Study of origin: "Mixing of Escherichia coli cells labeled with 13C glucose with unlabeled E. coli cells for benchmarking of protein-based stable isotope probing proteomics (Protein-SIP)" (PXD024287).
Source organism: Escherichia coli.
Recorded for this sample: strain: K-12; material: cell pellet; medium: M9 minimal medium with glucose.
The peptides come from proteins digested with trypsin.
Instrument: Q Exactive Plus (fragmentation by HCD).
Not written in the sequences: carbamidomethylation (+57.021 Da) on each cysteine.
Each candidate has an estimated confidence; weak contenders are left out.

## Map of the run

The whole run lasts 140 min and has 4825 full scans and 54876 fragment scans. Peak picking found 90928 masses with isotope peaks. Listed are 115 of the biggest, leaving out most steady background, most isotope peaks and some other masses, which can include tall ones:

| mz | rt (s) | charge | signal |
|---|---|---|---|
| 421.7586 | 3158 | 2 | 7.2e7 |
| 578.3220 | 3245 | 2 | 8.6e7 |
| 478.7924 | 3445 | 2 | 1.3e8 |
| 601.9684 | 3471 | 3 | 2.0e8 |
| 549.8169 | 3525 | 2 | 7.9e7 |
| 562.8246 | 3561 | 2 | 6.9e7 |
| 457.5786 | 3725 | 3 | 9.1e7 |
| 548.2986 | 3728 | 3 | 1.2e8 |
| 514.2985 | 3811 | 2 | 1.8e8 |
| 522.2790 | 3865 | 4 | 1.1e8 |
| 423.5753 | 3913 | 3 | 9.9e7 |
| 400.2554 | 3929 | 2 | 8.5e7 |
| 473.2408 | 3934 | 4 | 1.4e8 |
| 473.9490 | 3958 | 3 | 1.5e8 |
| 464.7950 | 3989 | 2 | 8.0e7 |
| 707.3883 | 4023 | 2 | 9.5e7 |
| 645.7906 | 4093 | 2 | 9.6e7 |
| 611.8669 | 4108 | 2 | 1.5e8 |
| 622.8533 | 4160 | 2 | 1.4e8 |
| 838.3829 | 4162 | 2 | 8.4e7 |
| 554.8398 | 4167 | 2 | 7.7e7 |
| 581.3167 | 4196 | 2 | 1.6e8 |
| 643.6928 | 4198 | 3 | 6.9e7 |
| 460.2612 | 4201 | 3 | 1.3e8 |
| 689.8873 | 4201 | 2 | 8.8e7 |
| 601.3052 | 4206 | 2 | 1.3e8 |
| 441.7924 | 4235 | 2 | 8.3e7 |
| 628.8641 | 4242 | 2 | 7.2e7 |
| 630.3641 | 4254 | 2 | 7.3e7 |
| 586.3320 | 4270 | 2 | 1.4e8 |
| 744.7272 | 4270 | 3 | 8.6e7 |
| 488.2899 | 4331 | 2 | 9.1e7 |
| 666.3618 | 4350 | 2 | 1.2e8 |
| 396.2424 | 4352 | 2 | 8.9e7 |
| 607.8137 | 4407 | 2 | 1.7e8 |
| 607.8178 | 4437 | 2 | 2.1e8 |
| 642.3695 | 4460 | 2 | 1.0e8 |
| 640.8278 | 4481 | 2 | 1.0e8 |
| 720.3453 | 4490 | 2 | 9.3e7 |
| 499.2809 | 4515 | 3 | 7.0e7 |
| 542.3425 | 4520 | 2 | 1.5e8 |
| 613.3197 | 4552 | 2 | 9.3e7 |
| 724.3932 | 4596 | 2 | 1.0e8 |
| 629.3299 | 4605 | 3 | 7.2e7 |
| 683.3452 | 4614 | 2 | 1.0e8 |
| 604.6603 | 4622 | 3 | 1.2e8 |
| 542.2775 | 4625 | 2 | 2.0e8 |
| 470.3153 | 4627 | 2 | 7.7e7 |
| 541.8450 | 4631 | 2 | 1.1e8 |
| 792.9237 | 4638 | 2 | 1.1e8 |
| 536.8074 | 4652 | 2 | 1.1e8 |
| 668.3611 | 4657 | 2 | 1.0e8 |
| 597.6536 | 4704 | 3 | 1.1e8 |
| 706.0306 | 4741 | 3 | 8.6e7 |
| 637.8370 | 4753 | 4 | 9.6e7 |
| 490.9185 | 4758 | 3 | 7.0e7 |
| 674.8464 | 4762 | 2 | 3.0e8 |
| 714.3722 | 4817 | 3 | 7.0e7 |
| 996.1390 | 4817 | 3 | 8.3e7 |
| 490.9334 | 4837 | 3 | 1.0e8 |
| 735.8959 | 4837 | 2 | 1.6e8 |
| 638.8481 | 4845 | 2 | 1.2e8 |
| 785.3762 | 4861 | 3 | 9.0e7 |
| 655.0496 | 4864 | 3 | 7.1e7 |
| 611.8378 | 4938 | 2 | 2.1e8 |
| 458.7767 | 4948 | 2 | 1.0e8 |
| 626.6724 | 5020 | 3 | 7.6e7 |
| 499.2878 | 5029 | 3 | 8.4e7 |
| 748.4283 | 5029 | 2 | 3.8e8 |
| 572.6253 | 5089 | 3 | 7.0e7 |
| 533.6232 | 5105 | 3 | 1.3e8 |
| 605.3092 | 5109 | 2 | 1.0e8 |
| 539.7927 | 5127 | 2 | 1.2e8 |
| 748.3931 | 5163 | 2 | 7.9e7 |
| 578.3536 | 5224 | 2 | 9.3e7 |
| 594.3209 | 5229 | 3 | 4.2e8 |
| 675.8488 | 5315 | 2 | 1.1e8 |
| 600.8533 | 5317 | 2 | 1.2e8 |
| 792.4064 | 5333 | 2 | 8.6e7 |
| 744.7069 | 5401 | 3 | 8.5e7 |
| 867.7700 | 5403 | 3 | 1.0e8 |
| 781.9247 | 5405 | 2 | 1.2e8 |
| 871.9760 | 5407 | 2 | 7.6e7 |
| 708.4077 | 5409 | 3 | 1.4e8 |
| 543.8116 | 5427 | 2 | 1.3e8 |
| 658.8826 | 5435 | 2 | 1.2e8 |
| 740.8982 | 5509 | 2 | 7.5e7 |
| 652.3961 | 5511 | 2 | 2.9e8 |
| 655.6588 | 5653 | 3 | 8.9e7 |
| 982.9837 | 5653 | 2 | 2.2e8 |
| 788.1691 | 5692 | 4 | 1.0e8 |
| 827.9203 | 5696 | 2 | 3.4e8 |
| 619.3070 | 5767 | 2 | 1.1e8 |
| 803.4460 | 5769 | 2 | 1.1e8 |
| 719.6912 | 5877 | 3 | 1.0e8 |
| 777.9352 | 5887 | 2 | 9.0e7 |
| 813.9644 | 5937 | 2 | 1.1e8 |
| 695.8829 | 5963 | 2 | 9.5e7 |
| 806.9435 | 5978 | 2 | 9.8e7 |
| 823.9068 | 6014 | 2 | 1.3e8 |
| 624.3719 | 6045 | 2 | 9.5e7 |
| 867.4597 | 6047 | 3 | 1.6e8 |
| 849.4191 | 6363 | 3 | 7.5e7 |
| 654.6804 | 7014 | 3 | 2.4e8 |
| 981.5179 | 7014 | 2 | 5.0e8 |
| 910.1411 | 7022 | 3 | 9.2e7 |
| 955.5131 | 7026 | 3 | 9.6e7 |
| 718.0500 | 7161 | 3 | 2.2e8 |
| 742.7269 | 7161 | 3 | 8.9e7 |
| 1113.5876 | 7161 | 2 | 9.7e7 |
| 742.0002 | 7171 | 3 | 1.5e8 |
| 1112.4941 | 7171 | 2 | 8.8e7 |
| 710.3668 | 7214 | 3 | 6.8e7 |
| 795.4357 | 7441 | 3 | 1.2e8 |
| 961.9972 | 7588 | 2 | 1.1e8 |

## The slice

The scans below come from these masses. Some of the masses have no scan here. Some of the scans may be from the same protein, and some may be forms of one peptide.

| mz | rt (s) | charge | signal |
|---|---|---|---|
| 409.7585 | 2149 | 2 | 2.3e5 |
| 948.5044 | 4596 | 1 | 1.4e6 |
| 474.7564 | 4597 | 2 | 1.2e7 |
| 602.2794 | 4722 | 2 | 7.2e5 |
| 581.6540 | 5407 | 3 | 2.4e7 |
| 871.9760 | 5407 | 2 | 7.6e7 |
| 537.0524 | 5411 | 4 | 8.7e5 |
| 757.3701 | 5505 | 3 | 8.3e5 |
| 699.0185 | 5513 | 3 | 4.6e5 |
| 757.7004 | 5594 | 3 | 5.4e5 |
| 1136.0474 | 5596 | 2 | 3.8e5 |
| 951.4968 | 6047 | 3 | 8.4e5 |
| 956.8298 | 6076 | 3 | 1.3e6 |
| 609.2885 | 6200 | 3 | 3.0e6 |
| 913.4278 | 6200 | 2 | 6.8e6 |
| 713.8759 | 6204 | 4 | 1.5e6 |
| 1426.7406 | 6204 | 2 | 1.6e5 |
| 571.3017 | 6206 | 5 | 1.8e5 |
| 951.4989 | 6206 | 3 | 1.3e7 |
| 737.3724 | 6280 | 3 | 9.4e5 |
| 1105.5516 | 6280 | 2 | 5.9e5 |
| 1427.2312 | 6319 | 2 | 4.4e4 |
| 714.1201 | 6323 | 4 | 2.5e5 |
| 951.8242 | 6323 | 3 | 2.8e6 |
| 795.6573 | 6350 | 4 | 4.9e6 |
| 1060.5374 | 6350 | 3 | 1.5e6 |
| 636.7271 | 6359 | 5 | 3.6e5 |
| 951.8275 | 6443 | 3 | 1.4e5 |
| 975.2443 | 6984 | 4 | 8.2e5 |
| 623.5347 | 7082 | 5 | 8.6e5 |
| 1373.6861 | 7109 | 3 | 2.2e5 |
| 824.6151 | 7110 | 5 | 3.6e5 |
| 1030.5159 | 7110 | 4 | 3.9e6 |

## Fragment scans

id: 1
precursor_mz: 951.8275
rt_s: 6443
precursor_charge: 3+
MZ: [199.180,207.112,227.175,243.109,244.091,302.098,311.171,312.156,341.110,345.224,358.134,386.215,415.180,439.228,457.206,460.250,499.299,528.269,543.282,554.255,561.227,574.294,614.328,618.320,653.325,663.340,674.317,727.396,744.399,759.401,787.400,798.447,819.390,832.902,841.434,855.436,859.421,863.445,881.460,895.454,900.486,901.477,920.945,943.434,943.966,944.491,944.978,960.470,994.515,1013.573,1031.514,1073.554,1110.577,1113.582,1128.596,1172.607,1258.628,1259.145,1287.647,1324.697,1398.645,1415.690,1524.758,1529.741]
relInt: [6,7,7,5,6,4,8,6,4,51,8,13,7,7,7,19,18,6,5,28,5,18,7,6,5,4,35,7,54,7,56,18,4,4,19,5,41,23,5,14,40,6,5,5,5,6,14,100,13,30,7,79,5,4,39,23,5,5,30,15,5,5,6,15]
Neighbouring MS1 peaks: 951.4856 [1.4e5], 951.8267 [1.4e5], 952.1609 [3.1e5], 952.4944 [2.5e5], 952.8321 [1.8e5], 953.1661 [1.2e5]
Identified fragments:
345.224,y3
460.250,y4
574.294,y5
744.399,y7
859.421,y8
960.470,y9
1073.554,y10
1172.607,y11
1287.647,y12
1415.690,y13
1529.741,y14
863.445,y16^2+
920.945,y17^2+
561.227,b5
674.317,b6
787.400,b7
900.486,b8
1013.573,b9
1128.596,b10
1324.697,b12
841.434,b15^2+
943.434,y9-NH3
528.269,y10-H2O^2+
1110.577,b10-H2O
832.902,b15-NH3^2+
759.401,a7
199.180,internal-II-CO
227.175,internal-II
243.109,internal-NQ
244.091,internal-QD
302.098,internal-DDA
311.171,internal-PVN
312.156,internal-DPV
358.134,internal-NQD
415.180,internal-DDAI
439.228,internal-PVNQ
554.255,internal-PVNQD
653.325,internal-PVNQDV
Best match: MKDDAIIILDPVNQDVITDGLNN(+0.98)GIR 0.99
Source protein: Aspartate-semialdehyde dehydrogenase (asd, P0A9R0)

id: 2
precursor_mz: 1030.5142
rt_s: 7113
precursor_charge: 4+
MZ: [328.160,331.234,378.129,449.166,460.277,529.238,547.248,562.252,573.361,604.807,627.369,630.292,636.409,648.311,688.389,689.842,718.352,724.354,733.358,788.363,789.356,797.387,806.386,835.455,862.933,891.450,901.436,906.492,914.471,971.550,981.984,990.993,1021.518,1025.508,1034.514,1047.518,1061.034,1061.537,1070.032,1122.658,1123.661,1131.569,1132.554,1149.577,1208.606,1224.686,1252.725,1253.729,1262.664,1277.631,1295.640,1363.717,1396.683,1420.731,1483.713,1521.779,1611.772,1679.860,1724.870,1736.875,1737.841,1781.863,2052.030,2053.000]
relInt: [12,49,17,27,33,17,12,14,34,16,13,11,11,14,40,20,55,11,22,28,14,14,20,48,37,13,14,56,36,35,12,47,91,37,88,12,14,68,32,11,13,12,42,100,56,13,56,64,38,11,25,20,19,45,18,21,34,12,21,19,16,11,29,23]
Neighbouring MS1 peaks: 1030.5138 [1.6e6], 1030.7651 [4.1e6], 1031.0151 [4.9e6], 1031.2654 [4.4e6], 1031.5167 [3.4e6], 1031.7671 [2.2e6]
Identified fragments:
331.234,y3
460.277,y4
573.361,y5
688.389,y6
835.455,y7
906.492,y8
1021.518,y9
1149.577,y10
1262.664,y11
1363.717,y12
1420.731,y13
1521.779,y14
1679.860,y16
1736.875,y17
1034.514,y20^2+
1070.032,y21^2+
378.129,b3
449.166,b4
562.252,b5
718.352,b6
914.471,b8
1061.537,b9
1208.606,b10
604.807,b10^2+
1295.640,b11
1396.683,b12
1483.713,b13
1611.772,b14
806.386,b14^2+
1724.870,b15
862.933,b15^2+
1781.863,b16
891.450,b16^2+
990.993,b18^2+
2052.030,b19
1131.569,y10-H2O
1132.554,y10-NH3
1025.508,y20-H2O^2+
1061.034,y21-H2O^2+
797.387,b7-H2O
1277.631,b11-H2O
689.842,b12-H2O^2+
733.358,b13-H2O^2+
981.984,b18-H2O^2+
328.160,internal-GQAA
547.248,internal-PSFGGT
Best match: DFDAIRPVFFSTSQLGQAAPSFGGTTGTLQDAFDLEALK 0.99
Source protein: Aspartate-semialdehyde dehydrogenase (asd, P0A9R0)

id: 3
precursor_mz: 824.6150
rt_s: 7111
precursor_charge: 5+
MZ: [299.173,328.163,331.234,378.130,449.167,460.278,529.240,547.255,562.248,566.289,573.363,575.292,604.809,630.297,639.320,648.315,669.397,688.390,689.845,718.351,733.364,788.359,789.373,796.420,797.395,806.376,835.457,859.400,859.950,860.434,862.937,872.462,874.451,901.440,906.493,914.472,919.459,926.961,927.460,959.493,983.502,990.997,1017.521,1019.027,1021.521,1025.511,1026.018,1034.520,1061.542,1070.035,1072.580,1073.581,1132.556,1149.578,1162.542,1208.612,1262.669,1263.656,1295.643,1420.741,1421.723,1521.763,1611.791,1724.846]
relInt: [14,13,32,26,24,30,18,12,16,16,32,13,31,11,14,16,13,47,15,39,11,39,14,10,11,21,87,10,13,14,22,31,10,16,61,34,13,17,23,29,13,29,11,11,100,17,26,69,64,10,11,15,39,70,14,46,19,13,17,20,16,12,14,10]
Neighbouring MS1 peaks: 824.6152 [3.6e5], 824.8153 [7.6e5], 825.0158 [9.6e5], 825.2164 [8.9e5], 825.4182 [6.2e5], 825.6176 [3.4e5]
The same neutral mass as scan 2, in a different charge state and at about the same time. Shared peaks include scan 2's y7, y8, y9, y10, y11, y13, y20^2+ and y21^2+.
Identified fragments:
331.234,y3
460.278,y4
573.363,y5
688.390,y6
835.457,y7
906.493,y8
1021.521,y9
1149.578,y10
575.292,y10^2+
1262.669,y11
1420.741,y13
1034.520,y20^2+
1070.035,y21^2+
378.130,b3
449.167,b4
562.248,b5
718.351,b6
914.472,b8
1061.542,b9
1208.612,b10
604.809,b10^2+
1295.643,b11
1611.791,b14
862.937,b15^2+
990.997,b18^2+
1132.556,y10-NH3
566.289,y10-H2O^2+
860.434,y17-NH3^2+
1025.511,y20-H2O^2+
797.395,b7-H2O
639.320,b11-H2O^2+
689.845,b12-H2O^2+
733.364,b13-H2O^2+
299.173,internal-QLG
328.163,internal-GQAA
547.255,internal-PSFGGT
1026.018,y20-H2O^2+ isotope
Best match: DFDAIRPVFFSTSQLGQAAPSFGGTTGTLQDAFDLEALK 0.99
Source protein: Aspartate-semialdehyde dehydrogenase (asd, P0A9R0)
Likely also present: TQGVLGLPEVTMTALSPVWLDSR (3+), giving b7 669.397, y7 872.462, y8 959.493, y9 1072.580

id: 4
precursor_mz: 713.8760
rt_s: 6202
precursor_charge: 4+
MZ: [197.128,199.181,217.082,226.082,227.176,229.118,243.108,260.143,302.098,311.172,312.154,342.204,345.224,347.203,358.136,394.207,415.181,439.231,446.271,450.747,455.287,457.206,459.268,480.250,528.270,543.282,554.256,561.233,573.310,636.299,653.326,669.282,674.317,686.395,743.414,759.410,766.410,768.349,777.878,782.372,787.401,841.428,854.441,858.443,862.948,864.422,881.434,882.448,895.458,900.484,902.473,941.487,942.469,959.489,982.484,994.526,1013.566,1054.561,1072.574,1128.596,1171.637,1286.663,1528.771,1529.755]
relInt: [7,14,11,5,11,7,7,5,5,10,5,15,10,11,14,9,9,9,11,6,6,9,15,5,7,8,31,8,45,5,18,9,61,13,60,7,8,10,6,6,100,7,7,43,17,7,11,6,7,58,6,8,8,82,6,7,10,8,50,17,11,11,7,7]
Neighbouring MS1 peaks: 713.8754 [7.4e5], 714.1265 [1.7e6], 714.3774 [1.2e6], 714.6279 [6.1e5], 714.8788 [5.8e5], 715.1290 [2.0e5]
Compared with scan 1, the neutral mass is about 0.99 Da lighter. The peaks in common include scan 1's b5, b6, b7, b8, b9, b10, b15^2+ and y3. Moved by the same mass: scan 1's y4 to 459.268, y5 to 573.310, y7 to 743.414, y8 to 858.443, y9 to 959.489.
Identified fragments:
345.224,y3
459.268,y4
573.310,y5
686.395,y6
743.414,y7
858.443,y8
959.489,y9
480.250,y9^2+
1072.574,y10
1171.637,y11
1286.663,y12
1528.771,y14
862.948,y16^2+
260.143,b2
561.233,b5
674.317,b6
787.401,b7
394.207,b7^2+
900.484,b8
450.747,b8^2+
1013.566,b9
1128.596,b10
841.428,b15^2+
941.487,y9-H2O
942.469,y9-NH3
1054.561,y10-H2O
854.441,y16-NH3^2+
882.448,b16-NH3^2+
759.410,a7
197.128,internal-PV
199.181,internal-II-CO
217.082,internal-TD
227.176,internal-II
229.118,internal-LD
243.108,internal-NQ
302.098,internal-DDA
311.172,internal-PVN
312.154,internal-DPV
342.204,internal-ILD
358.136,internal-NQD
415.181,internal-DDAI
439.231,internal-PVNQ
455.287,internal-IILD
457.206,internal-VNQD
554.256,internal-PVNQD
653.326,internal-PVNQDV
Best match: MKDDAIIILDPVNQDVITDGLNNGIR 0.99
Source protein: Aspartate-semialdehyde dehydrogenase (asd, P0A9R0)

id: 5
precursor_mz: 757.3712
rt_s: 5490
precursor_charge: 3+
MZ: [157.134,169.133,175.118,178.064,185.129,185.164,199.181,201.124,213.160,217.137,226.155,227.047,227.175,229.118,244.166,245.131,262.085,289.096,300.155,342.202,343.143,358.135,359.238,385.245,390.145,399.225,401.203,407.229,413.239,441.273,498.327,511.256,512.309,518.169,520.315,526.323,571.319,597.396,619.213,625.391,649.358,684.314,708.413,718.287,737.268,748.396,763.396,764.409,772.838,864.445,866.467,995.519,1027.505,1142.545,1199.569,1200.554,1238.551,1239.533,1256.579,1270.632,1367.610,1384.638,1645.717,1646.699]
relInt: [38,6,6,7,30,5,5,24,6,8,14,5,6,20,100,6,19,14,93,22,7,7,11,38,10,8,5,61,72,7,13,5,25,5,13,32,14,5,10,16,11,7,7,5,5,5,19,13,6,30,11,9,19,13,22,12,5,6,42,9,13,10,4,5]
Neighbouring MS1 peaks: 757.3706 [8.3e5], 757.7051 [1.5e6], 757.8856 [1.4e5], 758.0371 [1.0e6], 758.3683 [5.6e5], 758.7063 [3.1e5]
Identified fragments:
244.166,y2
407.229,y3
520.315,y4
649.358,y5
763.396,y6
864.445,y7
1027.505,y8
1142.545,y9
1199.569,y10
1256.579,y11
1384.638,y12
772.838,y13^2+
1645.717,y14
185.129,b2
300.155,b3
413.239,b4
526.323,b5
625.391,b6
226.155,y2-H2O
1367.610,y12-NH3
684.314,y12-NH3^2+
157.134,a2
385.245,a4
498.327,a5
597.396,a6
185.164,internal-IV-CO
199.181,internal-II-CO
201.124,internal-VT
213.160,internal-IV
227.175,internal-II
229.118,internal-LD
262.085,internal-TC
289.096,internal-CQ
342.202,internal-LDI
358.135,internal-QGGD
390.145,internal-TCQ
441.273,internal-DIIV
Best match: ALDIIVTCQGGDYTNEIYPK 0.99
Source protein: Aspartate-semialdehyde dehydrogenase (asd, P0A9R0)

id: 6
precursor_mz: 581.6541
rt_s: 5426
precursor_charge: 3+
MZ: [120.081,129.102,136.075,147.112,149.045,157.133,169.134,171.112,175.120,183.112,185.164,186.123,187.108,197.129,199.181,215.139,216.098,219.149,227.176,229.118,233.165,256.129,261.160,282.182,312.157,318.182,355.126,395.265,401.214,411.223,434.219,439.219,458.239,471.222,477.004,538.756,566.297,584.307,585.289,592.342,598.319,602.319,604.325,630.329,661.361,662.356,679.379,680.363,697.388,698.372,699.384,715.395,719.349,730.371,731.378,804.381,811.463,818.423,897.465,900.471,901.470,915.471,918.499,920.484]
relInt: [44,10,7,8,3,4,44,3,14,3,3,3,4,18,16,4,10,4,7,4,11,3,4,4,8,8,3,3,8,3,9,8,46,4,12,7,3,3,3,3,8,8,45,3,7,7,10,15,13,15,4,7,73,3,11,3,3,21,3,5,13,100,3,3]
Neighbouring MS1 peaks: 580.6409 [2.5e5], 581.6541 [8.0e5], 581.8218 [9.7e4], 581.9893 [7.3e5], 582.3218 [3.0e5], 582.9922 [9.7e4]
Identified fragments:
175.120,y1
434.219,y3
604.325,y5
719.349,y6
818.423,y7
915.471,y8
458.239,y8^2+
227.176,b2
715.395,b7
897.465,y8-H2O
598.319,b6-H2O
697.388,b7-H2O
698.372,b7-NH3
811.463,b8-NH3
199.181,a2
169.134,internal-PV-CO
171.112,internal-GL
187.108,internal-SV
197.129,internal-PV
216.098,internal-NT
312.157,internal-PVD
Best match: ILNTSSVIPVDGLCVR 0.99
Source protein: Aspartate-semialdehyde dehydrogenase (asd, P0A9R0)

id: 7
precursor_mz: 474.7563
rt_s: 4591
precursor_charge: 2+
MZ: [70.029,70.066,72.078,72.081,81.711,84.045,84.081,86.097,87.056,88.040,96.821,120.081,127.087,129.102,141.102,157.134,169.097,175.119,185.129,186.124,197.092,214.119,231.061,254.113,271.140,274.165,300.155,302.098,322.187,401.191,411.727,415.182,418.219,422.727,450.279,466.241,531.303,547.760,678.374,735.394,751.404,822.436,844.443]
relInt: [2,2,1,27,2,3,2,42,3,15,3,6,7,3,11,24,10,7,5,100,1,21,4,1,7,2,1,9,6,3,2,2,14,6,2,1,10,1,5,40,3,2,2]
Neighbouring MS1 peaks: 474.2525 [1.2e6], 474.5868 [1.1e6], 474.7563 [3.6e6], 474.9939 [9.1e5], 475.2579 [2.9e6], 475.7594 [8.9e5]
Identified fragments:
175.119,y1
418.219,y3
531.303,y4
678.374,y5
735.394,y6
214.119,b2
271.140,b3
401.191,y3-NH3
197.092,b2-NH3
254.113,b3-NH3
87.056,a1
186.124,a2
466.241,parent-NH3^2+
72.081,Imm-V
86.097,Imm-L/I
120.081,Imm-F
Best match: NVGFIGWR 0.99
Source protein: Aspartate-semialdehyde dehydrogenase (asd, P0A9R0)
Likely also present: ALDDAIASVDKFR (3+), giving b2 185.129, b3 300.155, y2 322.187, b4 415.182, y3 450.279, y6 751.404

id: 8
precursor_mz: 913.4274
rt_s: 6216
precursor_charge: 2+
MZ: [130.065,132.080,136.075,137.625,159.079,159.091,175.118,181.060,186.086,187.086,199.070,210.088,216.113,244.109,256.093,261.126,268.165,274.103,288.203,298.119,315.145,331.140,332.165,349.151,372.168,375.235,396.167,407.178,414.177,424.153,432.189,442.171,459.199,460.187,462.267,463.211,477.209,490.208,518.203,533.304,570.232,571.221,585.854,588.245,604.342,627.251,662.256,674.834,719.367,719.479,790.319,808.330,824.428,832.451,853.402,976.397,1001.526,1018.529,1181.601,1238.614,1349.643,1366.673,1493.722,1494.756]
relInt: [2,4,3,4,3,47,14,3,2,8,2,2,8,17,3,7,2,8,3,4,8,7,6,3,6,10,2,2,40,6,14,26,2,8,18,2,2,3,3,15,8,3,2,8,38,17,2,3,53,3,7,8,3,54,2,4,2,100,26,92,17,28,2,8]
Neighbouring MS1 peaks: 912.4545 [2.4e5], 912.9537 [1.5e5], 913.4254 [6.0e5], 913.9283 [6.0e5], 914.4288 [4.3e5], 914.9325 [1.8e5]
Identified fragments:
175.118,y1
288.203,y2
375.235,y3
462.267,y4
533.304,y5
604.342,y6
719.367,y7
832.451,y8
1018.529,y9
1181.601,y10
1238.614,y11
1366.673,y12
274.103,b3
460.187,b4
588.245,b5
808.330,b7
1349.643,y12-NH3
674.834,y12-H2O^2+
199.070,b2-H2O
256.093,b3-H2O
442.171,b4-H2O
570.232,b5-H2O
571.221,b5-NH3
627.251,b6-H2O
790.319,b7-H2O
976.397,b8-H2O
432.189,a4
186.086,internal-QG
216.113,internal-GW-CO
244.109,internal-GW
315.145,internal-WQ
331.140,internal-SGW
349.151,internal-QGY
372.168,internal-GWQ
459.199,internal-SGWQ
136.075,Imm-Y
159.091,Imm-W
Best match: ESGWQGYWIDAASSLR 0.99
Source protein: Aspartate-semialdehyde dehydrogenase (asd, P0A9R0)

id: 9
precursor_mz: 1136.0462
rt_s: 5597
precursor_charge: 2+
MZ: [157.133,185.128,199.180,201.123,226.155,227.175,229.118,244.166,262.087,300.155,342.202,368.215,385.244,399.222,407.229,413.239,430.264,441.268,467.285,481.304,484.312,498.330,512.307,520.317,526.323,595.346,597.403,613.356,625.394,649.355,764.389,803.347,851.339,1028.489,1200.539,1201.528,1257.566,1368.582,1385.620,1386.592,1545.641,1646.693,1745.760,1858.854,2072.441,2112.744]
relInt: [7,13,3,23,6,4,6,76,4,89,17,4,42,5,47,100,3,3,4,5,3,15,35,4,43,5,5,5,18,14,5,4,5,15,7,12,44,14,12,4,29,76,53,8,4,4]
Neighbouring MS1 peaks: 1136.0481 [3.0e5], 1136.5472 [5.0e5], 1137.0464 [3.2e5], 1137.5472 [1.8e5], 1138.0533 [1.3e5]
Compared with scan 5, this peptide measures about 0.99 Da heavier. Shared peaks include scan 5's b3, b4, b5, b6, y2, y3, y4 and y5. Shifted by that mass: scan 5's y6 to 764.389, y8 to 1028.489, y10 to 1200.539, y11 to 1257.566, y12 to 1385.620.
Identified fragments:
244.166,y2
407.229,y3
520.317,y4
649.355,y5
764.389,y6
1028.489,y8
1200.539,y10
1257.566,y11
1385.620,y12
1545.641,y13
1646.693,y14
1745.760,y15
1858.854,y16
185.128,b2
300.155,b3
413.239,b4
526.323,b5
625.394,b6
226.155,y2-H2O
1368.582,y12-NH3
157.133,a2
385.244,a4
498.330,a5
199.180,internal-II-CO
201.123,internal-VT
227.175,internal-II
229.118,internal-LD
262.087,internal-TC
342.202,internal-LDI
441.268,internal-DIIV
Best match: ALDIIVTCQGGDYTN(+0.98)EIYPK 0.99
Source protein: Aspartate-semialdehyde dehydrogenase (asd, P0A9R0)

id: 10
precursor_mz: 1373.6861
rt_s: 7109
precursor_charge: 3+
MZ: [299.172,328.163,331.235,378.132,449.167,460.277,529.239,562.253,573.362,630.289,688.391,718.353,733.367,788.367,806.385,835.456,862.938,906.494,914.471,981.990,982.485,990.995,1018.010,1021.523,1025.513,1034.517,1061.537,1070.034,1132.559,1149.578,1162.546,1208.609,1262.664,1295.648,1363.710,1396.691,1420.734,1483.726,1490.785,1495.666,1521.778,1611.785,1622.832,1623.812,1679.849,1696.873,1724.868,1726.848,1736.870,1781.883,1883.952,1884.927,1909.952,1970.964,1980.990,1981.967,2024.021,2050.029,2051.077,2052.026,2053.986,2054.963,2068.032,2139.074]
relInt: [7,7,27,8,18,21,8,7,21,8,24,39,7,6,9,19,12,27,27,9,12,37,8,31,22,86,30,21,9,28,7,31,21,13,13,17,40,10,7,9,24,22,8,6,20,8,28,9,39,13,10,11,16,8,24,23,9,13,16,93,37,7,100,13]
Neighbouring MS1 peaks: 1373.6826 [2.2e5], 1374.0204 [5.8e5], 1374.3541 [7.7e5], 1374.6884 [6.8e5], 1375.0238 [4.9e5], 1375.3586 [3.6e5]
Same neutral mass as scan 3, in a different charge state and at about the same time. Recurring here: scan 3's y7, y8, y9, y10, y11, y13, y20^2+ and y21^2+.
Identified fragments:
331.235,y3
460.277,y4
573.362,y5
688.391,y6
835.456,y7
906.494,y8
1021.523,y9
1149.578,y10
1262.664,y11
1363.710,y12
1420.734,y13
1521.778,y14
1622.832,y15
1679.849,y16
1736.870,y17
1883.952,y18
1970.964,y19
2068.032,y20
1034.517,y20^2+
2139.074,y21
1070.034,y21^2+
378.132,b3
449.167,b4
562.253,b5
718.353,b6
914.471,b8
1061.537,b9
1208.609,b10
1295.648,b11
1396.691,b12
1483.726,b13
1611.785,b14
806.385,b14^2+
1724.868,b15
862.938,b15^2+
1781.883,b16
1909.952,b17
1980.990,b18
990.995,b18^2+
2052.026,b19
1132.559,y10-NH3
2050.029,y20-H2O
1025.513,y20-H2O^2+
733.367,b13-H2O^2+
981.990,b18-H2O^2+
982.485,b18-NH3^2+
1018.010,b19-NH3^2+
1696.873,a15
2024.021,a19
299.172,internal-QLG
328.163,internal-GQAA
Best match: DFDAIRPVFFSTSQLGQAAPSFGGTTGTLQDAFDLEALK 0.99
Source protein: Aspartate-semialdehyde dehydrogenase (asd, P0A9R0)

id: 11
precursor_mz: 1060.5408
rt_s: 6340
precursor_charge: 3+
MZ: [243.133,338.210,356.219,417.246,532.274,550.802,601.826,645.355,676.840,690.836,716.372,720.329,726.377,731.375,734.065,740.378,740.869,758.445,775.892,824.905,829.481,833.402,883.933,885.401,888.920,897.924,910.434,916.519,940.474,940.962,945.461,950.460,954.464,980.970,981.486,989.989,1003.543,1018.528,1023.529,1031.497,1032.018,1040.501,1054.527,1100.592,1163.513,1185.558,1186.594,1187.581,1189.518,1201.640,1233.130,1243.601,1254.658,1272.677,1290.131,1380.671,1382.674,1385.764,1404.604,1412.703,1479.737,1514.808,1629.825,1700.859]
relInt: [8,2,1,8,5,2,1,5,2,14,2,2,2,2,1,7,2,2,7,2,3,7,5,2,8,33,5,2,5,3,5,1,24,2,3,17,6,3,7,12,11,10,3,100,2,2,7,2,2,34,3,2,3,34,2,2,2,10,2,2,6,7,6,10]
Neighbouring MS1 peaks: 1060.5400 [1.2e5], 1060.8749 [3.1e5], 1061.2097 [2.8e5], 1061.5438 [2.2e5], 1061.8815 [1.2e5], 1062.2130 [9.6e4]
Identified fragments:
417.246,y3
532.274,y4
645.355,y5
758.445,y6
829.481,y7
916.519,y8
1003.543,y9
1100.592,y10
550.802,y10^2+
1201.640,y11
1272.677,y12
1385.764,y13
1514.808,y14
1629.825,y15
1700.859,y16
1412.703,y26^2+
243.133,b2
356.219,b3
716.372,b6
910.434,b8
1023.529,b9
1186.594,b10
1243.601,b11
1380.671,b12
690.836,b12^2+
1479.737,b13
740.378,b13^2+
775.892,b14^2+
833.402,b15^2+
897.924,b16^2+
954.464,b17^2+
989.989,b18^2+
1040.501,b19^2+
1254.658,y12-H2O
338.210,b3-H2O
731.375,b13-H2O^2+
824.905,b15-NH3^2+
888.920,b16-H2O^2+
945.461,b17-H2O^2+
980.970,b18-H2O^2+
981.486,b18-NH3^2+
1031.497,b19-H2O^2+
1032.018,b19-NH3^2+
1054.527,parent-H2O^3+
Best match: ELLTQMGHLYGHVADELATPSSAILDIER 0.98
Source protein: Aspartate-semialdehyde dehydrogenase (asd, P0A9R0)

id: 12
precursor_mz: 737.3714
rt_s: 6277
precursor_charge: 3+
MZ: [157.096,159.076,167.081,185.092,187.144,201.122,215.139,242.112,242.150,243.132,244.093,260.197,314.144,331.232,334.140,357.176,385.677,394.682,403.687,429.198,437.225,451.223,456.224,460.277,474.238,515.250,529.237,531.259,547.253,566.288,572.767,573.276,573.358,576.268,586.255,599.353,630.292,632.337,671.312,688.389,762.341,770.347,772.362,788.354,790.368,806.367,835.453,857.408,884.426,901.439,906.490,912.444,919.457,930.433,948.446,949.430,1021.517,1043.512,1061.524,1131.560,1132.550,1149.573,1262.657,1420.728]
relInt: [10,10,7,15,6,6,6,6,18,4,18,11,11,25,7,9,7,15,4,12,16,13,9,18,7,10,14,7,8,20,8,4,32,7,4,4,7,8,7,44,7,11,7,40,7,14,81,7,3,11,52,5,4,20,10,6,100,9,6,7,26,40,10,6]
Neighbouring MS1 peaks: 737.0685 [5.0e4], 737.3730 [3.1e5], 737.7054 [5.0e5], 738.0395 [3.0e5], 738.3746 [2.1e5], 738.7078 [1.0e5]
Relative to scan 2, this peptide measures about 1908.94 Da lighter. Recurring here: scan 2's y5, y6, y7, y8, y9, y10, y11 and y13.
Identified fragments:
260.197,y2
331.232,y3
460.277,y4
573.358,y5
688.389,y6
835.453,y7
906.490,y8
1021.517,y9
1149.573,y10
1262.657,y11
1420.728,y13
474.238,b5
531.259,b6
790.368,b9
948.446,b11
1061.524,b12
1131.560,y10-H2O
1132.550,y10-NH3
566.288,y10-H2O^2+
456.224,b5-H2O
671.312,b8-H2O
772.362,b9-H2O
930.433,b11-H2O
1043.512,b12-H2O
157.096,internal-PS-CO
159.076,internal-GT
167.081,internal-PS-H2O
185.092,internal-PS
187.144,internal-TL-CO
215.139,internal-TL
242.150,internal-LQ
243.132,internal-LE
244.093,internal-QD
334.140,internal-DAF
357.176,internal-LQD
429.198,internal-DLEA
547.253,internal-PSFGGT
Best match: AAPSFGGTTGTLQDAFDLEALK 0.99
Source protein: Aspartate-semialdehyde dehydrogenase (asd, P0A9R0)

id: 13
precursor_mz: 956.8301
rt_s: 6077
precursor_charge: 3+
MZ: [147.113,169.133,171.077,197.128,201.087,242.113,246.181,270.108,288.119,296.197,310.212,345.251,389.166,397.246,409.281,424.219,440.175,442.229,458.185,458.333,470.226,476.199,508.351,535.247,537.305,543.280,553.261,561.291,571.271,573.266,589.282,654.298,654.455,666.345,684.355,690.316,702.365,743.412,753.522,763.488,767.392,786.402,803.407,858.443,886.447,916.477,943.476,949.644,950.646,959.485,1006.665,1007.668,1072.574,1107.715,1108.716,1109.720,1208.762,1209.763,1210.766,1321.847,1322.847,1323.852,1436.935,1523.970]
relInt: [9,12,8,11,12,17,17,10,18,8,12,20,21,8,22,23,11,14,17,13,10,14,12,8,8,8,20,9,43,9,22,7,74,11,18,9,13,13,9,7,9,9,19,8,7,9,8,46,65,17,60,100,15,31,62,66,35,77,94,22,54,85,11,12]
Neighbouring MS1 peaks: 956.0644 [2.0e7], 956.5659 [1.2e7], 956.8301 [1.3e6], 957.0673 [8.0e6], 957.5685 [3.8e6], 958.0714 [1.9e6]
Compared with scan 4, the neutral mass is about 15.99 Da heavier. The peaks in common include that scan's y7, y8, y9 and y10. Shifted by that mass: scan 4's b6 to 690.316, b7 to 803.407, b8 to 916.477.
Identified fragments:
743.412,y7
858.443,y8
959.485,y9
1072.574,y10
690.316,b6
803.407,b7
916.477,b8
Best match: M(+15.99)KDDAIIILDPVNQDVITDGLNNGIR 0.90
Source protein: Aspartate-semialdehyde dehydrogenase (asd, P0A9R0)
Likely also present: TSAESILTTGPVVPVIVVK (2+), giving y1 147.113, y2 246.181, y3 345.251, b4 389.166, y4 458.333, b5 476.199, b6 589.282, y6 654.455, b7 702.365, y7 753.522, y9 949.644, y10 1006.665, y11 1107.715, y12 1208.762, y13 1321.847

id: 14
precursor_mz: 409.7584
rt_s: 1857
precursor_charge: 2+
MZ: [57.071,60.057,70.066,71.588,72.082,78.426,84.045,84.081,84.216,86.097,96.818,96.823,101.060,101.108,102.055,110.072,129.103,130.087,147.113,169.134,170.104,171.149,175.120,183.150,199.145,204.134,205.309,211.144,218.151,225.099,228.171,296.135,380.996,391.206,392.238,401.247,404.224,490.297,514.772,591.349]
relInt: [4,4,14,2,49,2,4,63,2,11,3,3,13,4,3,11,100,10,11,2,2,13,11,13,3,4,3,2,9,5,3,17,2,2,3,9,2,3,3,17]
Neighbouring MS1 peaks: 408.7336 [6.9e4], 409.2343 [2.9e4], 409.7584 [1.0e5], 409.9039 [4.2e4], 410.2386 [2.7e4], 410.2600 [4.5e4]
Identified fragments:
175.120,y1
490.297,y4
591.349,y5
228.171,b2
211.144,b2-NH3
101.108,a1
401.247,parent-NH3^2+
72.082,Imm-V
84.081,Imm-K-NH3
86.097,Imm-L/I
Best match: KVTTLTR 0.90
Source protein: Aspartate-semialdehyde dehydrogenase (asd, P0A9R0)

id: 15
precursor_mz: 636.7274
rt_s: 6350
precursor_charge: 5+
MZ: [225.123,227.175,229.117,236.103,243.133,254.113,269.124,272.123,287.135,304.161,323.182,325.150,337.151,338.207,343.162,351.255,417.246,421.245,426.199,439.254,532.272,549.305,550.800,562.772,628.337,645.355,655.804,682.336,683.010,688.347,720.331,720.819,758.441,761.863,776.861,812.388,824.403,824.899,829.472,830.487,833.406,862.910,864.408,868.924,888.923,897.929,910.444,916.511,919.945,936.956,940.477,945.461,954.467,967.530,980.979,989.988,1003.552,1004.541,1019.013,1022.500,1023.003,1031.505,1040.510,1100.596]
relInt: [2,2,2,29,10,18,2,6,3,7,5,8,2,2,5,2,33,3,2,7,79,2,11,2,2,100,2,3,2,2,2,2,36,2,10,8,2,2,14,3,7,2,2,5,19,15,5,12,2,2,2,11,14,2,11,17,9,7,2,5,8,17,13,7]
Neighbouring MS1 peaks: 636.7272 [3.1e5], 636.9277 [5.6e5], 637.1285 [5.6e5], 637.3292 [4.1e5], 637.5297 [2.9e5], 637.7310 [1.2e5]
The same neutral mass as scan 11, at another charge and at about the same time. Recurring here: scan 11's y3, y4, y5, y6, y7, y8, y10 and y10^2+.
Identified fragments:
304.161,y2
417.246,y3
532.272,y4
645.355,y5
323.182,y5^2+
758.441,y6
829.472,y7
916.511,y8
1100.596,y10
550.800,y10^2+
243.133,b2
910.444,b8
833.406,b15^2+
897.929,b16^2+
954.467,b17^2+
989.988,b18^2+
1040.510,b19^2+
287.135,y2-NH3
225.123,b2-H2O
338.207,b3-H2O
439.254,b4-H2O
824.403,b15-H2O^2+
824.899,b15-NH3^2+
888.923,b16-H2O^2+
945.461,b17-H2O^2+
980.979,b18-H2O^2+
1031.505,b19-H2O^2+
227.175,internal-LL
229.117,internal-LD
254.113,internal-PSS-H2O
272.123,internal-PSS
343.162,internal-PSSA
Best match: ELLTQMGHLYGHVADELATPSSAILDIER 0.99
Source protein: Aspartate-semialdehyde dehydrogenase (asd, P0A9R0)

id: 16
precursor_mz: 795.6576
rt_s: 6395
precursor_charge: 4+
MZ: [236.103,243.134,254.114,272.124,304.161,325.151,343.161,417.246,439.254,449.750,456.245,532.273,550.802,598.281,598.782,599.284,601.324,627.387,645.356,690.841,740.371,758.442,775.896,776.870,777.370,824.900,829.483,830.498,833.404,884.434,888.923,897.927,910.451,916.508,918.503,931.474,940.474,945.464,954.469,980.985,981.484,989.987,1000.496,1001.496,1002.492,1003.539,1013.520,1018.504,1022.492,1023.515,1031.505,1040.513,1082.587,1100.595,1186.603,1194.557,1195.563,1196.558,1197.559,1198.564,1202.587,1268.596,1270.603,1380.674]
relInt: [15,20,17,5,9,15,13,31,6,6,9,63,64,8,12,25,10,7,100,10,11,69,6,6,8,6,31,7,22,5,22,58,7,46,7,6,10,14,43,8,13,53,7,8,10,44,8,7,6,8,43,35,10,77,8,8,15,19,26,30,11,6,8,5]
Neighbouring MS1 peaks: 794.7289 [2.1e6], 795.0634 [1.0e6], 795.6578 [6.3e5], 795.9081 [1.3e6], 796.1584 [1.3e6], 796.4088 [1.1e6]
The same neutral mass as scan 15, in a different charge state. The peaks in common include scan 15's y3, y4, y5, y6, y7, y8, y10 and y10^2+.
Identified fragments:
304.161,y2
417.246,y3
532.273,y4
645.356,y5
758.442,y6
829.483,y7
916.508,y8
1003.539,y9
1100.595,y10
550.802,y10^2+
601.324,y11^2+
243.134,b2
910.451,b8
1186.603,b10
1380.674,b12
690.841,b12^2+
740.371,b13^2+
775.896,b14^2+
833.404,b15^2+
897.927,b16^2+
954.469,b17^2+
989.987,b18^2+
1040.513,b19^2+
1002.492,b28^3+
449.750,y8-H2O^2+
1082.587,y10-H2O
439.254,b4-H2O
824.900,b15-NH3^2+
888.923,b16-H2O^2+
945.464,b17-H2O^2+
980.985,b18-H2O^2+
981.484,b18-NH3^2+
1031.505,b19-H2O^2+
1202.587,b23-H2O^2+
254.114,internal-PSS-H2O
272.124,internal-PSS
343.161,internal-PSSA
456.245,internal-PSSAI
Best match: ELLTQMGHLYGHVADELATPSSAILDIER 0.99
Source protein: Aspartate-semialdehyde dehydrogenase (asd, P0A9R0)

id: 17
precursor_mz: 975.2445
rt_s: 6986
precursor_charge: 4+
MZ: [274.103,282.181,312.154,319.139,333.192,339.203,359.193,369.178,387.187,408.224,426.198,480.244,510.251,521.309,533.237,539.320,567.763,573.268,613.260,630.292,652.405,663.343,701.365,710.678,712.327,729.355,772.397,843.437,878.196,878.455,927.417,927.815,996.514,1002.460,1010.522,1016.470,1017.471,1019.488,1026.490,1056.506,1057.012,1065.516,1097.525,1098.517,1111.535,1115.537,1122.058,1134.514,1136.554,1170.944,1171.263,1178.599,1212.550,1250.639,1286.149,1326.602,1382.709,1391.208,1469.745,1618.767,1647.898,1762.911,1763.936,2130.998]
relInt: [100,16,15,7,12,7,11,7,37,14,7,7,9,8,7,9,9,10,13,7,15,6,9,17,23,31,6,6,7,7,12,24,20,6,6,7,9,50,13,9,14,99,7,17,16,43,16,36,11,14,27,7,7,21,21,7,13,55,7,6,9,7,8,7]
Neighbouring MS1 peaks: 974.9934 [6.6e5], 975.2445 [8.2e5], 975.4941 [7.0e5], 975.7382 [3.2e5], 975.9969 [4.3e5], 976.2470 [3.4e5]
Identified fragments:
333.192,y2
1019.488,y8
510.251,y8^2+
1134.514,y9
567.763,y9^2+
1618.767,y13
1065.516,y17^2+
710.678,y17^3+
1122.058,y18^2+
1178.599,y19^2+
1250.639,y21^2+
1286.149,y22^2+
1391.208,y24^2+
927.815,y24^3+
274.103,b3
387.187,b4
1016.470,b10
1115.537,b11
573.268,y4-H2O
1002.460,y8-NH3
1056.506,y17-H2O^2+
1057.012,y17-NH3^2+
1382.709,y24-NH3^2+
369.178,b4-H2O
1097.525,b11-H2O
1098.517,b11-NH3
359.193,a4
282.181,internal-PLA
312.154,internal-PVD
319.139,internal-NFG
339.203,internal-PLAG
426.198,internal-PVDN
539.320,internal-PLAGSL
630.292,internal-PVDNFG
1017.471,b10 isotope
Best match: SGELPVDNFGVPLAGSLIPWIDKQLDN(+0.98)GQSREEWK picked at isotope +2 0.90
Source protein: Aspartate-semialdehyde dehydrogenase (asd, P0A9R0)

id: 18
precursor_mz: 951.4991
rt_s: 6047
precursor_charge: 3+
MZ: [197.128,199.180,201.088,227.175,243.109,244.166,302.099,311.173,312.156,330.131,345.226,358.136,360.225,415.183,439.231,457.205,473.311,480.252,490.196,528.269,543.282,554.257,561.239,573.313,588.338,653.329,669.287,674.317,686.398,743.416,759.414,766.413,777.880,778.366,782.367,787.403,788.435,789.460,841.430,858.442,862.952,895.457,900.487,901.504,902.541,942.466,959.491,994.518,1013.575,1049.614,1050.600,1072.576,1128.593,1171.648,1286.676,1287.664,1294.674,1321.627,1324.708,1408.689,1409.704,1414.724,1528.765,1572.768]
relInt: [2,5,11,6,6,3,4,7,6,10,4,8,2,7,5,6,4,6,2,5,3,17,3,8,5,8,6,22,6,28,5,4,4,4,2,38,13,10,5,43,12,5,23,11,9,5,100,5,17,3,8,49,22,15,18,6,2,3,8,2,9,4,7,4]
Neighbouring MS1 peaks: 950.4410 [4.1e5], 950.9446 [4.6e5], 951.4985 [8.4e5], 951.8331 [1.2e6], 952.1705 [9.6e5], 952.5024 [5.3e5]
Same neutral mass as scan 4, in a different charge state, but 3 min earlier. Recurring here: that scan's y8, y9, y9^2+, y10, y11, y12, y14 and y16^2+.
Identified fragments:
345.226,y3
573.313,y5
686.398,y6
743.416,y7
858.442,y8
959.491,y9
480.252,y9^2+
1072.576,y10
1171.648,y11
1286.676,y12
1414.724,y13
1528.765,y14
862.952,y16^2+
490.196,b4
561.239,b5
674.317,b6
787.403,b7
900.487,b8
1013.575,b9
1128.593,b10
1324.708,b12
841.430,b15^2+
942.466,y9-NH3
528.269,y10-NH3^2+
358.136,b3-NH3
197.128,internal-PV
199.180,internal-II-CO
227.175,internal-II
243.109,internal-NQ
302.099,internal-DDA
311.173,internal-PVN
312.156,internal-DPV
415.183,internal-DDAI
439.231,internal-PVNQ
457.205,internal-VNQD
554.257,internal-PVNQD
653.329,internal-PVNQDV
Best match: MKDDAIIILDPVNQDVITDGLNNGIR 0.99
Source protein: Aspartate-semialdehyde dehydrogenase (asd, P0A9R0)
Likely also present: AEEYDDEFLSLDLNVK (2+), giving b2 201.088, b3 330.131, y3 360.225, y4 473.311, y5 588.338

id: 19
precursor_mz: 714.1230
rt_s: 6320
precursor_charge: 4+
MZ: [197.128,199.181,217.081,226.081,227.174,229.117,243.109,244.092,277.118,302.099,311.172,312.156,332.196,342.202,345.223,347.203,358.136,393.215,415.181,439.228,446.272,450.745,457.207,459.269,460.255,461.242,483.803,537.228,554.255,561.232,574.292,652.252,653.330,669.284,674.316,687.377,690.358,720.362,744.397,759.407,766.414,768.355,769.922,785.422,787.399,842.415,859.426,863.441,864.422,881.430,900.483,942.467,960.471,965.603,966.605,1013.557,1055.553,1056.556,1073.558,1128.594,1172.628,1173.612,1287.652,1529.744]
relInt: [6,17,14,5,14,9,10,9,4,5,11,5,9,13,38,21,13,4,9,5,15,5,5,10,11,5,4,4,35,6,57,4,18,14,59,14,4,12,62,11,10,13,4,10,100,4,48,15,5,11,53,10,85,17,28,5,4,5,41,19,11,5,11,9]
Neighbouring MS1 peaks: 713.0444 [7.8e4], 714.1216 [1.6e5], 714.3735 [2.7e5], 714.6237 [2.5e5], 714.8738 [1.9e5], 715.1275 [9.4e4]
Same neutral mass as scan 1, at another charge, but 2 min earlier. The peaks in common include scan 1's y7, y8, y9, y10, y11, y12, y14 and y16^2+.
Identified fragments:
345.223,y3
460.255,y4
574.292,y5
687.377,y6
744.397,y7
859.426,y8
960.471,y9
1073.558,y10
1172.628,y11
1287.652,y12
1529.744,y14
863.441,y16^2+
561.232,b5
674.316,b6
787.399,b7
900.483,b8
450.745,b8^2+
1128.594,b10
942.467,y9-H2O
759.407,a7
197.128,internal-PV
199.181,internal-II-CO
217.081,internal-TD
227.174,internal-II
229.117,internal-LD
243.109,internal-NQ
244.092,internal-QD
302.099,internal-DDA
311.172,internal-PVN
312.156,internal-DPV
342.202,internal-ILD
358.136,internal-NQD
415.181,internal-DDAI
439.228,internal-PVNQ
554.255,internal-PVNQD
Best match: MKDDAIIILDPVNQDVITDGLNN(+0.98)GIR 0.90 / MKDDAIIILDPVNQDVITDGLN(+0.98)NGIR 0.05
Same sequence; the site is what is uncertain.
Source protein: Aspartate-semialdehyde dehydrogenase (asd, P0A9R0)

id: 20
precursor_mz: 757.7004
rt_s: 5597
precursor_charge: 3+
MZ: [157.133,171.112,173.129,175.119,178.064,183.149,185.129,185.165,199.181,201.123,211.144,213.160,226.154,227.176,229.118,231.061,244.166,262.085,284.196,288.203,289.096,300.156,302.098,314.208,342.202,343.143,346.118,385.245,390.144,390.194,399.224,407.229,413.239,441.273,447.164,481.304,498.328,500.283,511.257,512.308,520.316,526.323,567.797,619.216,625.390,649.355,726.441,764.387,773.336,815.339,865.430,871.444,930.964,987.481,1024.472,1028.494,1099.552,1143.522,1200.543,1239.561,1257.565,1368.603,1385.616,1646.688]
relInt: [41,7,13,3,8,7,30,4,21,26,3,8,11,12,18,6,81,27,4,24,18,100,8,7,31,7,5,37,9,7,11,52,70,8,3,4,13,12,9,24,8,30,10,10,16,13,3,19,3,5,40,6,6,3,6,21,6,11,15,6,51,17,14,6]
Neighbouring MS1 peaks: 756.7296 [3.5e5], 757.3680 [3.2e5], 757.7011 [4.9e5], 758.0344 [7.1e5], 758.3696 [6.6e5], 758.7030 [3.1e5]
Same neutral mass as scan 9, at another charge and at about the same time. Recurring here: scan 9's y4, y5, y6, y8, y10, y11, y12 and y14.
Identified fragments:
244.166,y2
407.229,y3
520.316,y4
649.355,y5
764.387,y6
865.430,y7
1028.494,y8
1143.522,y9
1200.543,y10
1257.565,y11
1385.616,y12
773.336,y13^2+
1646.688,y14
185.129,b2
300.156,b3
413.239,b4
526.323,b5
625.390,b6
726.441,b7
226.154,y2-H2O
1239.561,y11-H2O
1368.603,y12-NH3
815.339,y14-NH3^2+
157.133,a2
385.245,a4
498.328,a5
173.129,internal-VT-CO
185.165,internal-IV-CO
199.181,internal-II-CO
201.123,internal-VT
213.160,internal-IV
227.176,internal-II
229.118,internal-LD
262.085,internal-TC
289.096,internal-CQ
314.208,internal-IVT
342.202,internal-LDI
346.118,internal-CQG
390.144,internal-TCQ
441.273,internal-DIIV
447.164,internal-TCQG
Best match: ALDIIVTCQGGDYTN(+0.98)EIYPK 0.99
Source protein: Aspartate-semialdehyde dehydrogenase (asd, P0A9R0)

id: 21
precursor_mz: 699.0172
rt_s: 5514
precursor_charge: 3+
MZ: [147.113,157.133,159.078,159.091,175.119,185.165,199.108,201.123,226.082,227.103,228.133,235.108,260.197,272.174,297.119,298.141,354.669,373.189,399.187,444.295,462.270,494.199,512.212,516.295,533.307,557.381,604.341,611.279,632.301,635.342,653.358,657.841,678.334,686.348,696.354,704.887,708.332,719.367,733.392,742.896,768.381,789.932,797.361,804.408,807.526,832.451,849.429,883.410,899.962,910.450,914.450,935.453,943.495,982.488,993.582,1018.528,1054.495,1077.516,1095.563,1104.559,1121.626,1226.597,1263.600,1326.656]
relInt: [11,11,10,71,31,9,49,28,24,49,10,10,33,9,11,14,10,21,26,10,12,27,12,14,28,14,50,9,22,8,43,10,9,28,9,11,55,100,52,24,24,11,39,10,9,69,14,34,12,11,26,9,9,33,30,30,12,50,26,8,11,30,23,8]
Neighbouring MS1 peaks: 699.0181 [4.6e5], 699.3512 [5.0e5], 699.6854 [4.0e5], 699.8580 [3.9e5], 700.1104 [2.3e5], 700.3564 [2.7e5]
Relative to scan 8, this peptide measures about 269.19 Da heavier. Shared peaks include scan 8's y1, y4, y5, y6, y7, y8 and y9. Moved by the same mass: scan 8's b7 to 1077.516 (b9 here).
Identified fragments:
175.119,y1
462.270,y4
533.307,y5
604.341,y6
719.367,y7
832.451,y8
1018.528,y9
914.450,b8
1077.516,b9
1263.600,b10
632.301,b10^2+
768.381,y13-NH3^2+
982.488,y17-H2O^2+
159.091,Imm-W
Best match: LRESGWQGYWIDAASSLR 0.90
Source protein: Aspartate-semialdehyde dehydrogenase (asd, P0A9R0)

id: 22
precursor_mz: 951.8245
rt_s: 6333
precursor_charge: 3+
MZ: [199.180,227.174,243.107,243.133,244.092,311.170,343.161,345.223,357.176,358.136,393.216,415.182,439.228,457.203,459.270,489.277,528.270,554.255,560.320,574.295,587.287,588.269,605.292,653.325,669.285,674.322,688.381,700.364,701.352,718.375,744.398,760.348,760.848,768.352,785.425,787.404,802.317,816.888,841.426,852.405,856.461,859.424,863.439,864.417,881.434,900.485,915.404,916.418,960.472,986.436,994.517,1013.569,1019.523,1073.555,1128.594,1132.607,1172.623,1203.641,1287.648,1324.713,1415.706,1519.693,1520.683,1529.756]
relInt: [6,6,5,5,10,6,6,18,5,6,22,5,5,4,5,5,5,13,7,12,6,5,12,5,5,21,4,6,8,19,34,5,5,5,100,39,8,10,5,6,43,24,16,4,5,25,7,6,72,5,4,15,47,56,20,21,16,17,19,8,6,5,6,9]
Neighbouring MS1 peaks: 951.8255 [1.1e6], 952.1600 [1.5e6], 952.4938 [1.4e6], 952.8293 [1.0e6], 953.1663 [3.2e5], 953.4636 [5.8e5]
Same precursor as scan 1, but 2 min earlier. Recurring here: scan 1's y8, y9, y10, y11, y12, y13, y14 and y16^2+.
Identified fragments:
345.223,y3
574.295,y5
744.398,y7
859.424,y8
960.472,y9
1073.555,y10
1172.623,y11
1287.648,y12
1415.706,y13
1529.756,y14
863.439,y16^2+
674.322,b6
787.404,b7
900.485,b8
1013.569,b9
1128.594,b10
1324.713,b12
841.426,b15^2+
528.270,y10-H2O^2+
199.180,internal-II-CO
227.174,internal-II
243.107,internal-NQ
244.092,internal-QD
311.170,internal-PVN
343.161,internal-QDV
358.136,internal-NQD
415.182,internal-DDAI
439.228,internal-PVNQ
457.203,internal-VNQD
554.255,internal-PVNQD
653.325,internal-PVNQDV
Best match: MKDDAIIILDPVNQDVITDGLNN(+0.98)GIR 0.65 / MKDDAIIILDPVNQDVITDGLN(+0.98)NGIR 0.35
Same sequence; the site is what is uncertain.
Source protein: Aspartate-semialdehyde dehydrogenase (asd, P0A9R0)

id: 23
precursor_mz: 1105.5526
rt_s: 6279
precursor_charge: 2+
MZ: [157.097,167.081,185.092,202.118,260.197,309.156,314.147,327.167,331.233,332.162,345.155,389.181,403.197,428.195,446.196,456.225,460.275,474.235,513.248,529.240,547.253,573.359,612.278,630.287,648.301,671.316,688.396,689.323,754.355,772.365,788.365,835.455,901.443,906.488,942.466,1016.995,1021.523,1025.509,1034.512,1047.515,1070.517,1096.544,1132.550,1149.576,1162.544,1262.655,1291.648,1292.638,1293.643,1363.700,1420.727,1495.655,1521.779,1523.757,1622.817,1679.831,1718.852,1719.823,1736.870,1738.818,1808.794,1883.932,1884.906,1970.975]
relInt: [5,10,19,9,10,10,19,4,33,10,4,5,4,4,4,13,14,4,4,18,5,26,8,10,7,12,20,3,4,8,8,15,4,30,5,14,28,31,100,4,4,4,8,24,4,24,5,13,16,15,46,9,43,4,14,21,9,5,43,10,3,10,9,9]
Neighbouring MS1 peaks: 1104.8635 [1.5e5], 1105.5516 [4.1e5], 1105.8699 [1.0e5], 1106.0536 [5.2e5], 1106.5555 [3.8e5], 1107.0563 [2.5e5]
Same neutral mass as scan 12, in a different charge state and at about the same time. Shared peaks include scan 12's y5, y6, y7, y8, y9, y10, y11 and y13.
Identified fragments:
260.197,y2
331.233,y3
460.275,y4
573.359,y5
688.396,y6
835.455,y7
906.488,y8
1021.523,y9
1149.576,y10
1262.655,y11
1363.700,y12
1420.727,y13
1521.779,y14
1622.817,y15
1679.831,y16
1736.870,y17
1883.932,y18
942.466,y18^2+
1970.975,y19
1034.512,y20^2+
327.167,b4
474.235,b5
689.323,b8
1132.550,y10-NH3
1718.852,y17-H2O
1719.823,y17-NH3
1025.509,y20-H2O^2+
309.156,b4-H2O
456.225,b5-H2O
513.248,b6-H2O
671.316,b8-H2O
772.365,b9-H2O
1096.544,parent-H2O^2+
157.097,internal-PS-CO
167.081,internal-PS-H2O
185.092,internal-PS
314.147,internal-PSF-H2O
332.162,internal-PSF
389.181,internal-PSFG
403.197,internal-APSF
547.253,internal-PSFGGT
Best match: AAPSFGGTTGTLQDAFDLEALK 0.99
Source protein: Aspartate-semialdehyde dehydrogenase (asd, P0A9R0)

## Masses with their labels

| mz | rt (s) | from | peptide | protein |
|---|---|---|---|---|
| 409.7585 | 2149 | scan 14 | KVTTLTR | asd |
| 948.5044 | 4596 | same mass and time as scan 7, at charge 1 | NVGFIGWR | asd |
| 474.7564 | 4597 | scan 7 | NVGFIGWR | asd |
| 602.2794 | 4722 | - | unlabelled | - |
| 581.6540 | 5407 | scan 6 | ILNTSSVIPVDGLCVR | asd |
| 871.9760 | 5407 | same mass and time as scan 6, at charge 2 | ILNTSSVIPVDGLCVR | asd |
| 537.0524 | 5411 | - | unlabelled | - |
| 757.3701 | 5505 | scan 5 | ALDIIVTCQGGDYTNEIYPK | asd |
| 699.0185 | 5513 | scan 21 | LRESGWQGYWIDAASSLR | asd |
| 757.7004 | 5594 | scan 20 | ALDIIVTCQGGDYTN(+0.98)EIYPK | asd |
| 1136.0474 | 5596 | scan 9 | ALDIIVTCQGGDYTN(+0.98)EIYPK | asd |
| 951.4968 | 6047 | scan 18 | MKDDAIIILDPVNQDVITDGLNNGIR | asd |
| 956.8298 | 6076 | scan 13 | M(+15.99)KDDAIIILDPVNQDVITDGLNNGIR | asd |
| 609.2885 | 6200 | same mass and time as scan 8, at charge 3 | ESGWQGYWIDAASSLR | asd |
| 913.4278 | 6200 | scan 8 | ESGWQGYWIDAASSLR | asd |
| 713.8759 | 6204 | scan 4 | MKDDAIIILDPVNQDVITDGLNNGIR | asd |
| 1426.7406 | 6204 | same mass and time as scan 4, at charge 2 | MKDDAIIILDPVNQDVITDGLNNGIR | asd |
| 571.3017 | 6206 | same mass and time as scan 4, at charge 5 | MKDDAIIILDPVNQDVITDGLNNGIR | asd |
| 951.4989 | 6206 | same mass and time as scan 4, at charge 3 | MKDDAIIILDPVNQDVITDGLNNGIR | asd |
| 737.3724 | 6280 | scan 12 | AAPSFGGTTGTLQDAFDLEALK | asd |
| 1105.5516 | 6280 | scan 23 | AAPSFGGTTGTLQDAFDLEALK | asd |
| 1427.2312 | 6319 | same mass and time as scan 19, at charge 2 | MKDDAIIILDPVNQDVITDGLNN(+0.98)GIR (site uncertain) | asd |
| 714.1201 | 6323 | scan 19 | MKDDAIIILDPVNQDVITDGLNN(+0.98)GIR (site uncertain) | asd |
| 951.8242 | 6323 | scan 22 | MKDDAIIILDPVNQDVITDGLNN(+0.98)GIR (site uncertain) | asd |
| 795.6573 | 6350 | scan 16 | ELLTQMGHLYGHVADELATPSSAILDIER | asd |
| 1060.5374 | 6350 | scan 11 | ELLTQMGHLYGHVADELATPSSAILDIER | asd |
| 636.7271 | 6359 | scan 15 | ELLTQMGHLYGHVADELATPSSAILDIER | asd |
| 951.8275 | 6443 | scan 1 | MKDDAIIILDPVNQDVITDGLNN(+0.98)GIR | asd |
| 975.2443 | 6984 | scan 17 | SGELPVDNFGVPLAGSLIPWIDKQLDN(+0.98)GQSREEWK picked at isotope +2 | asd |
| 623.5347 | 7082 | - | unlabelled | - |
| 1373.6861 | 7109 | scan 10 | DFDAIRPVFFSTSQLGQAAPSFGGTTGTLQDAFDLEALK | asd |
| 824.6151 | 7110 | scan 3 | DFDAIRPVFFSTSQLGQAAPSFGGTTGTLQDAFDLEALK | asd |
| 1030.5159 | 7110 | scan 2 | DFDAIRPVFFSTSQLGQAAPSFGGTTGTLQDAFDLEALK | asd |

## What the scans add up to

- Scans 1, 2, 3, 4, 5, 6, 7, 8, 9, 10, 11, 12, 13, 14, 15, 16, 17, 18, 19, 20, 21, 22 and 23: 11 peptides of Aspartate-semialdehyde dehydrogenase (asd, P0A9R0). These scans cover residues 3-10, 26-128, 174-244 and 252-267 of its 367 residues.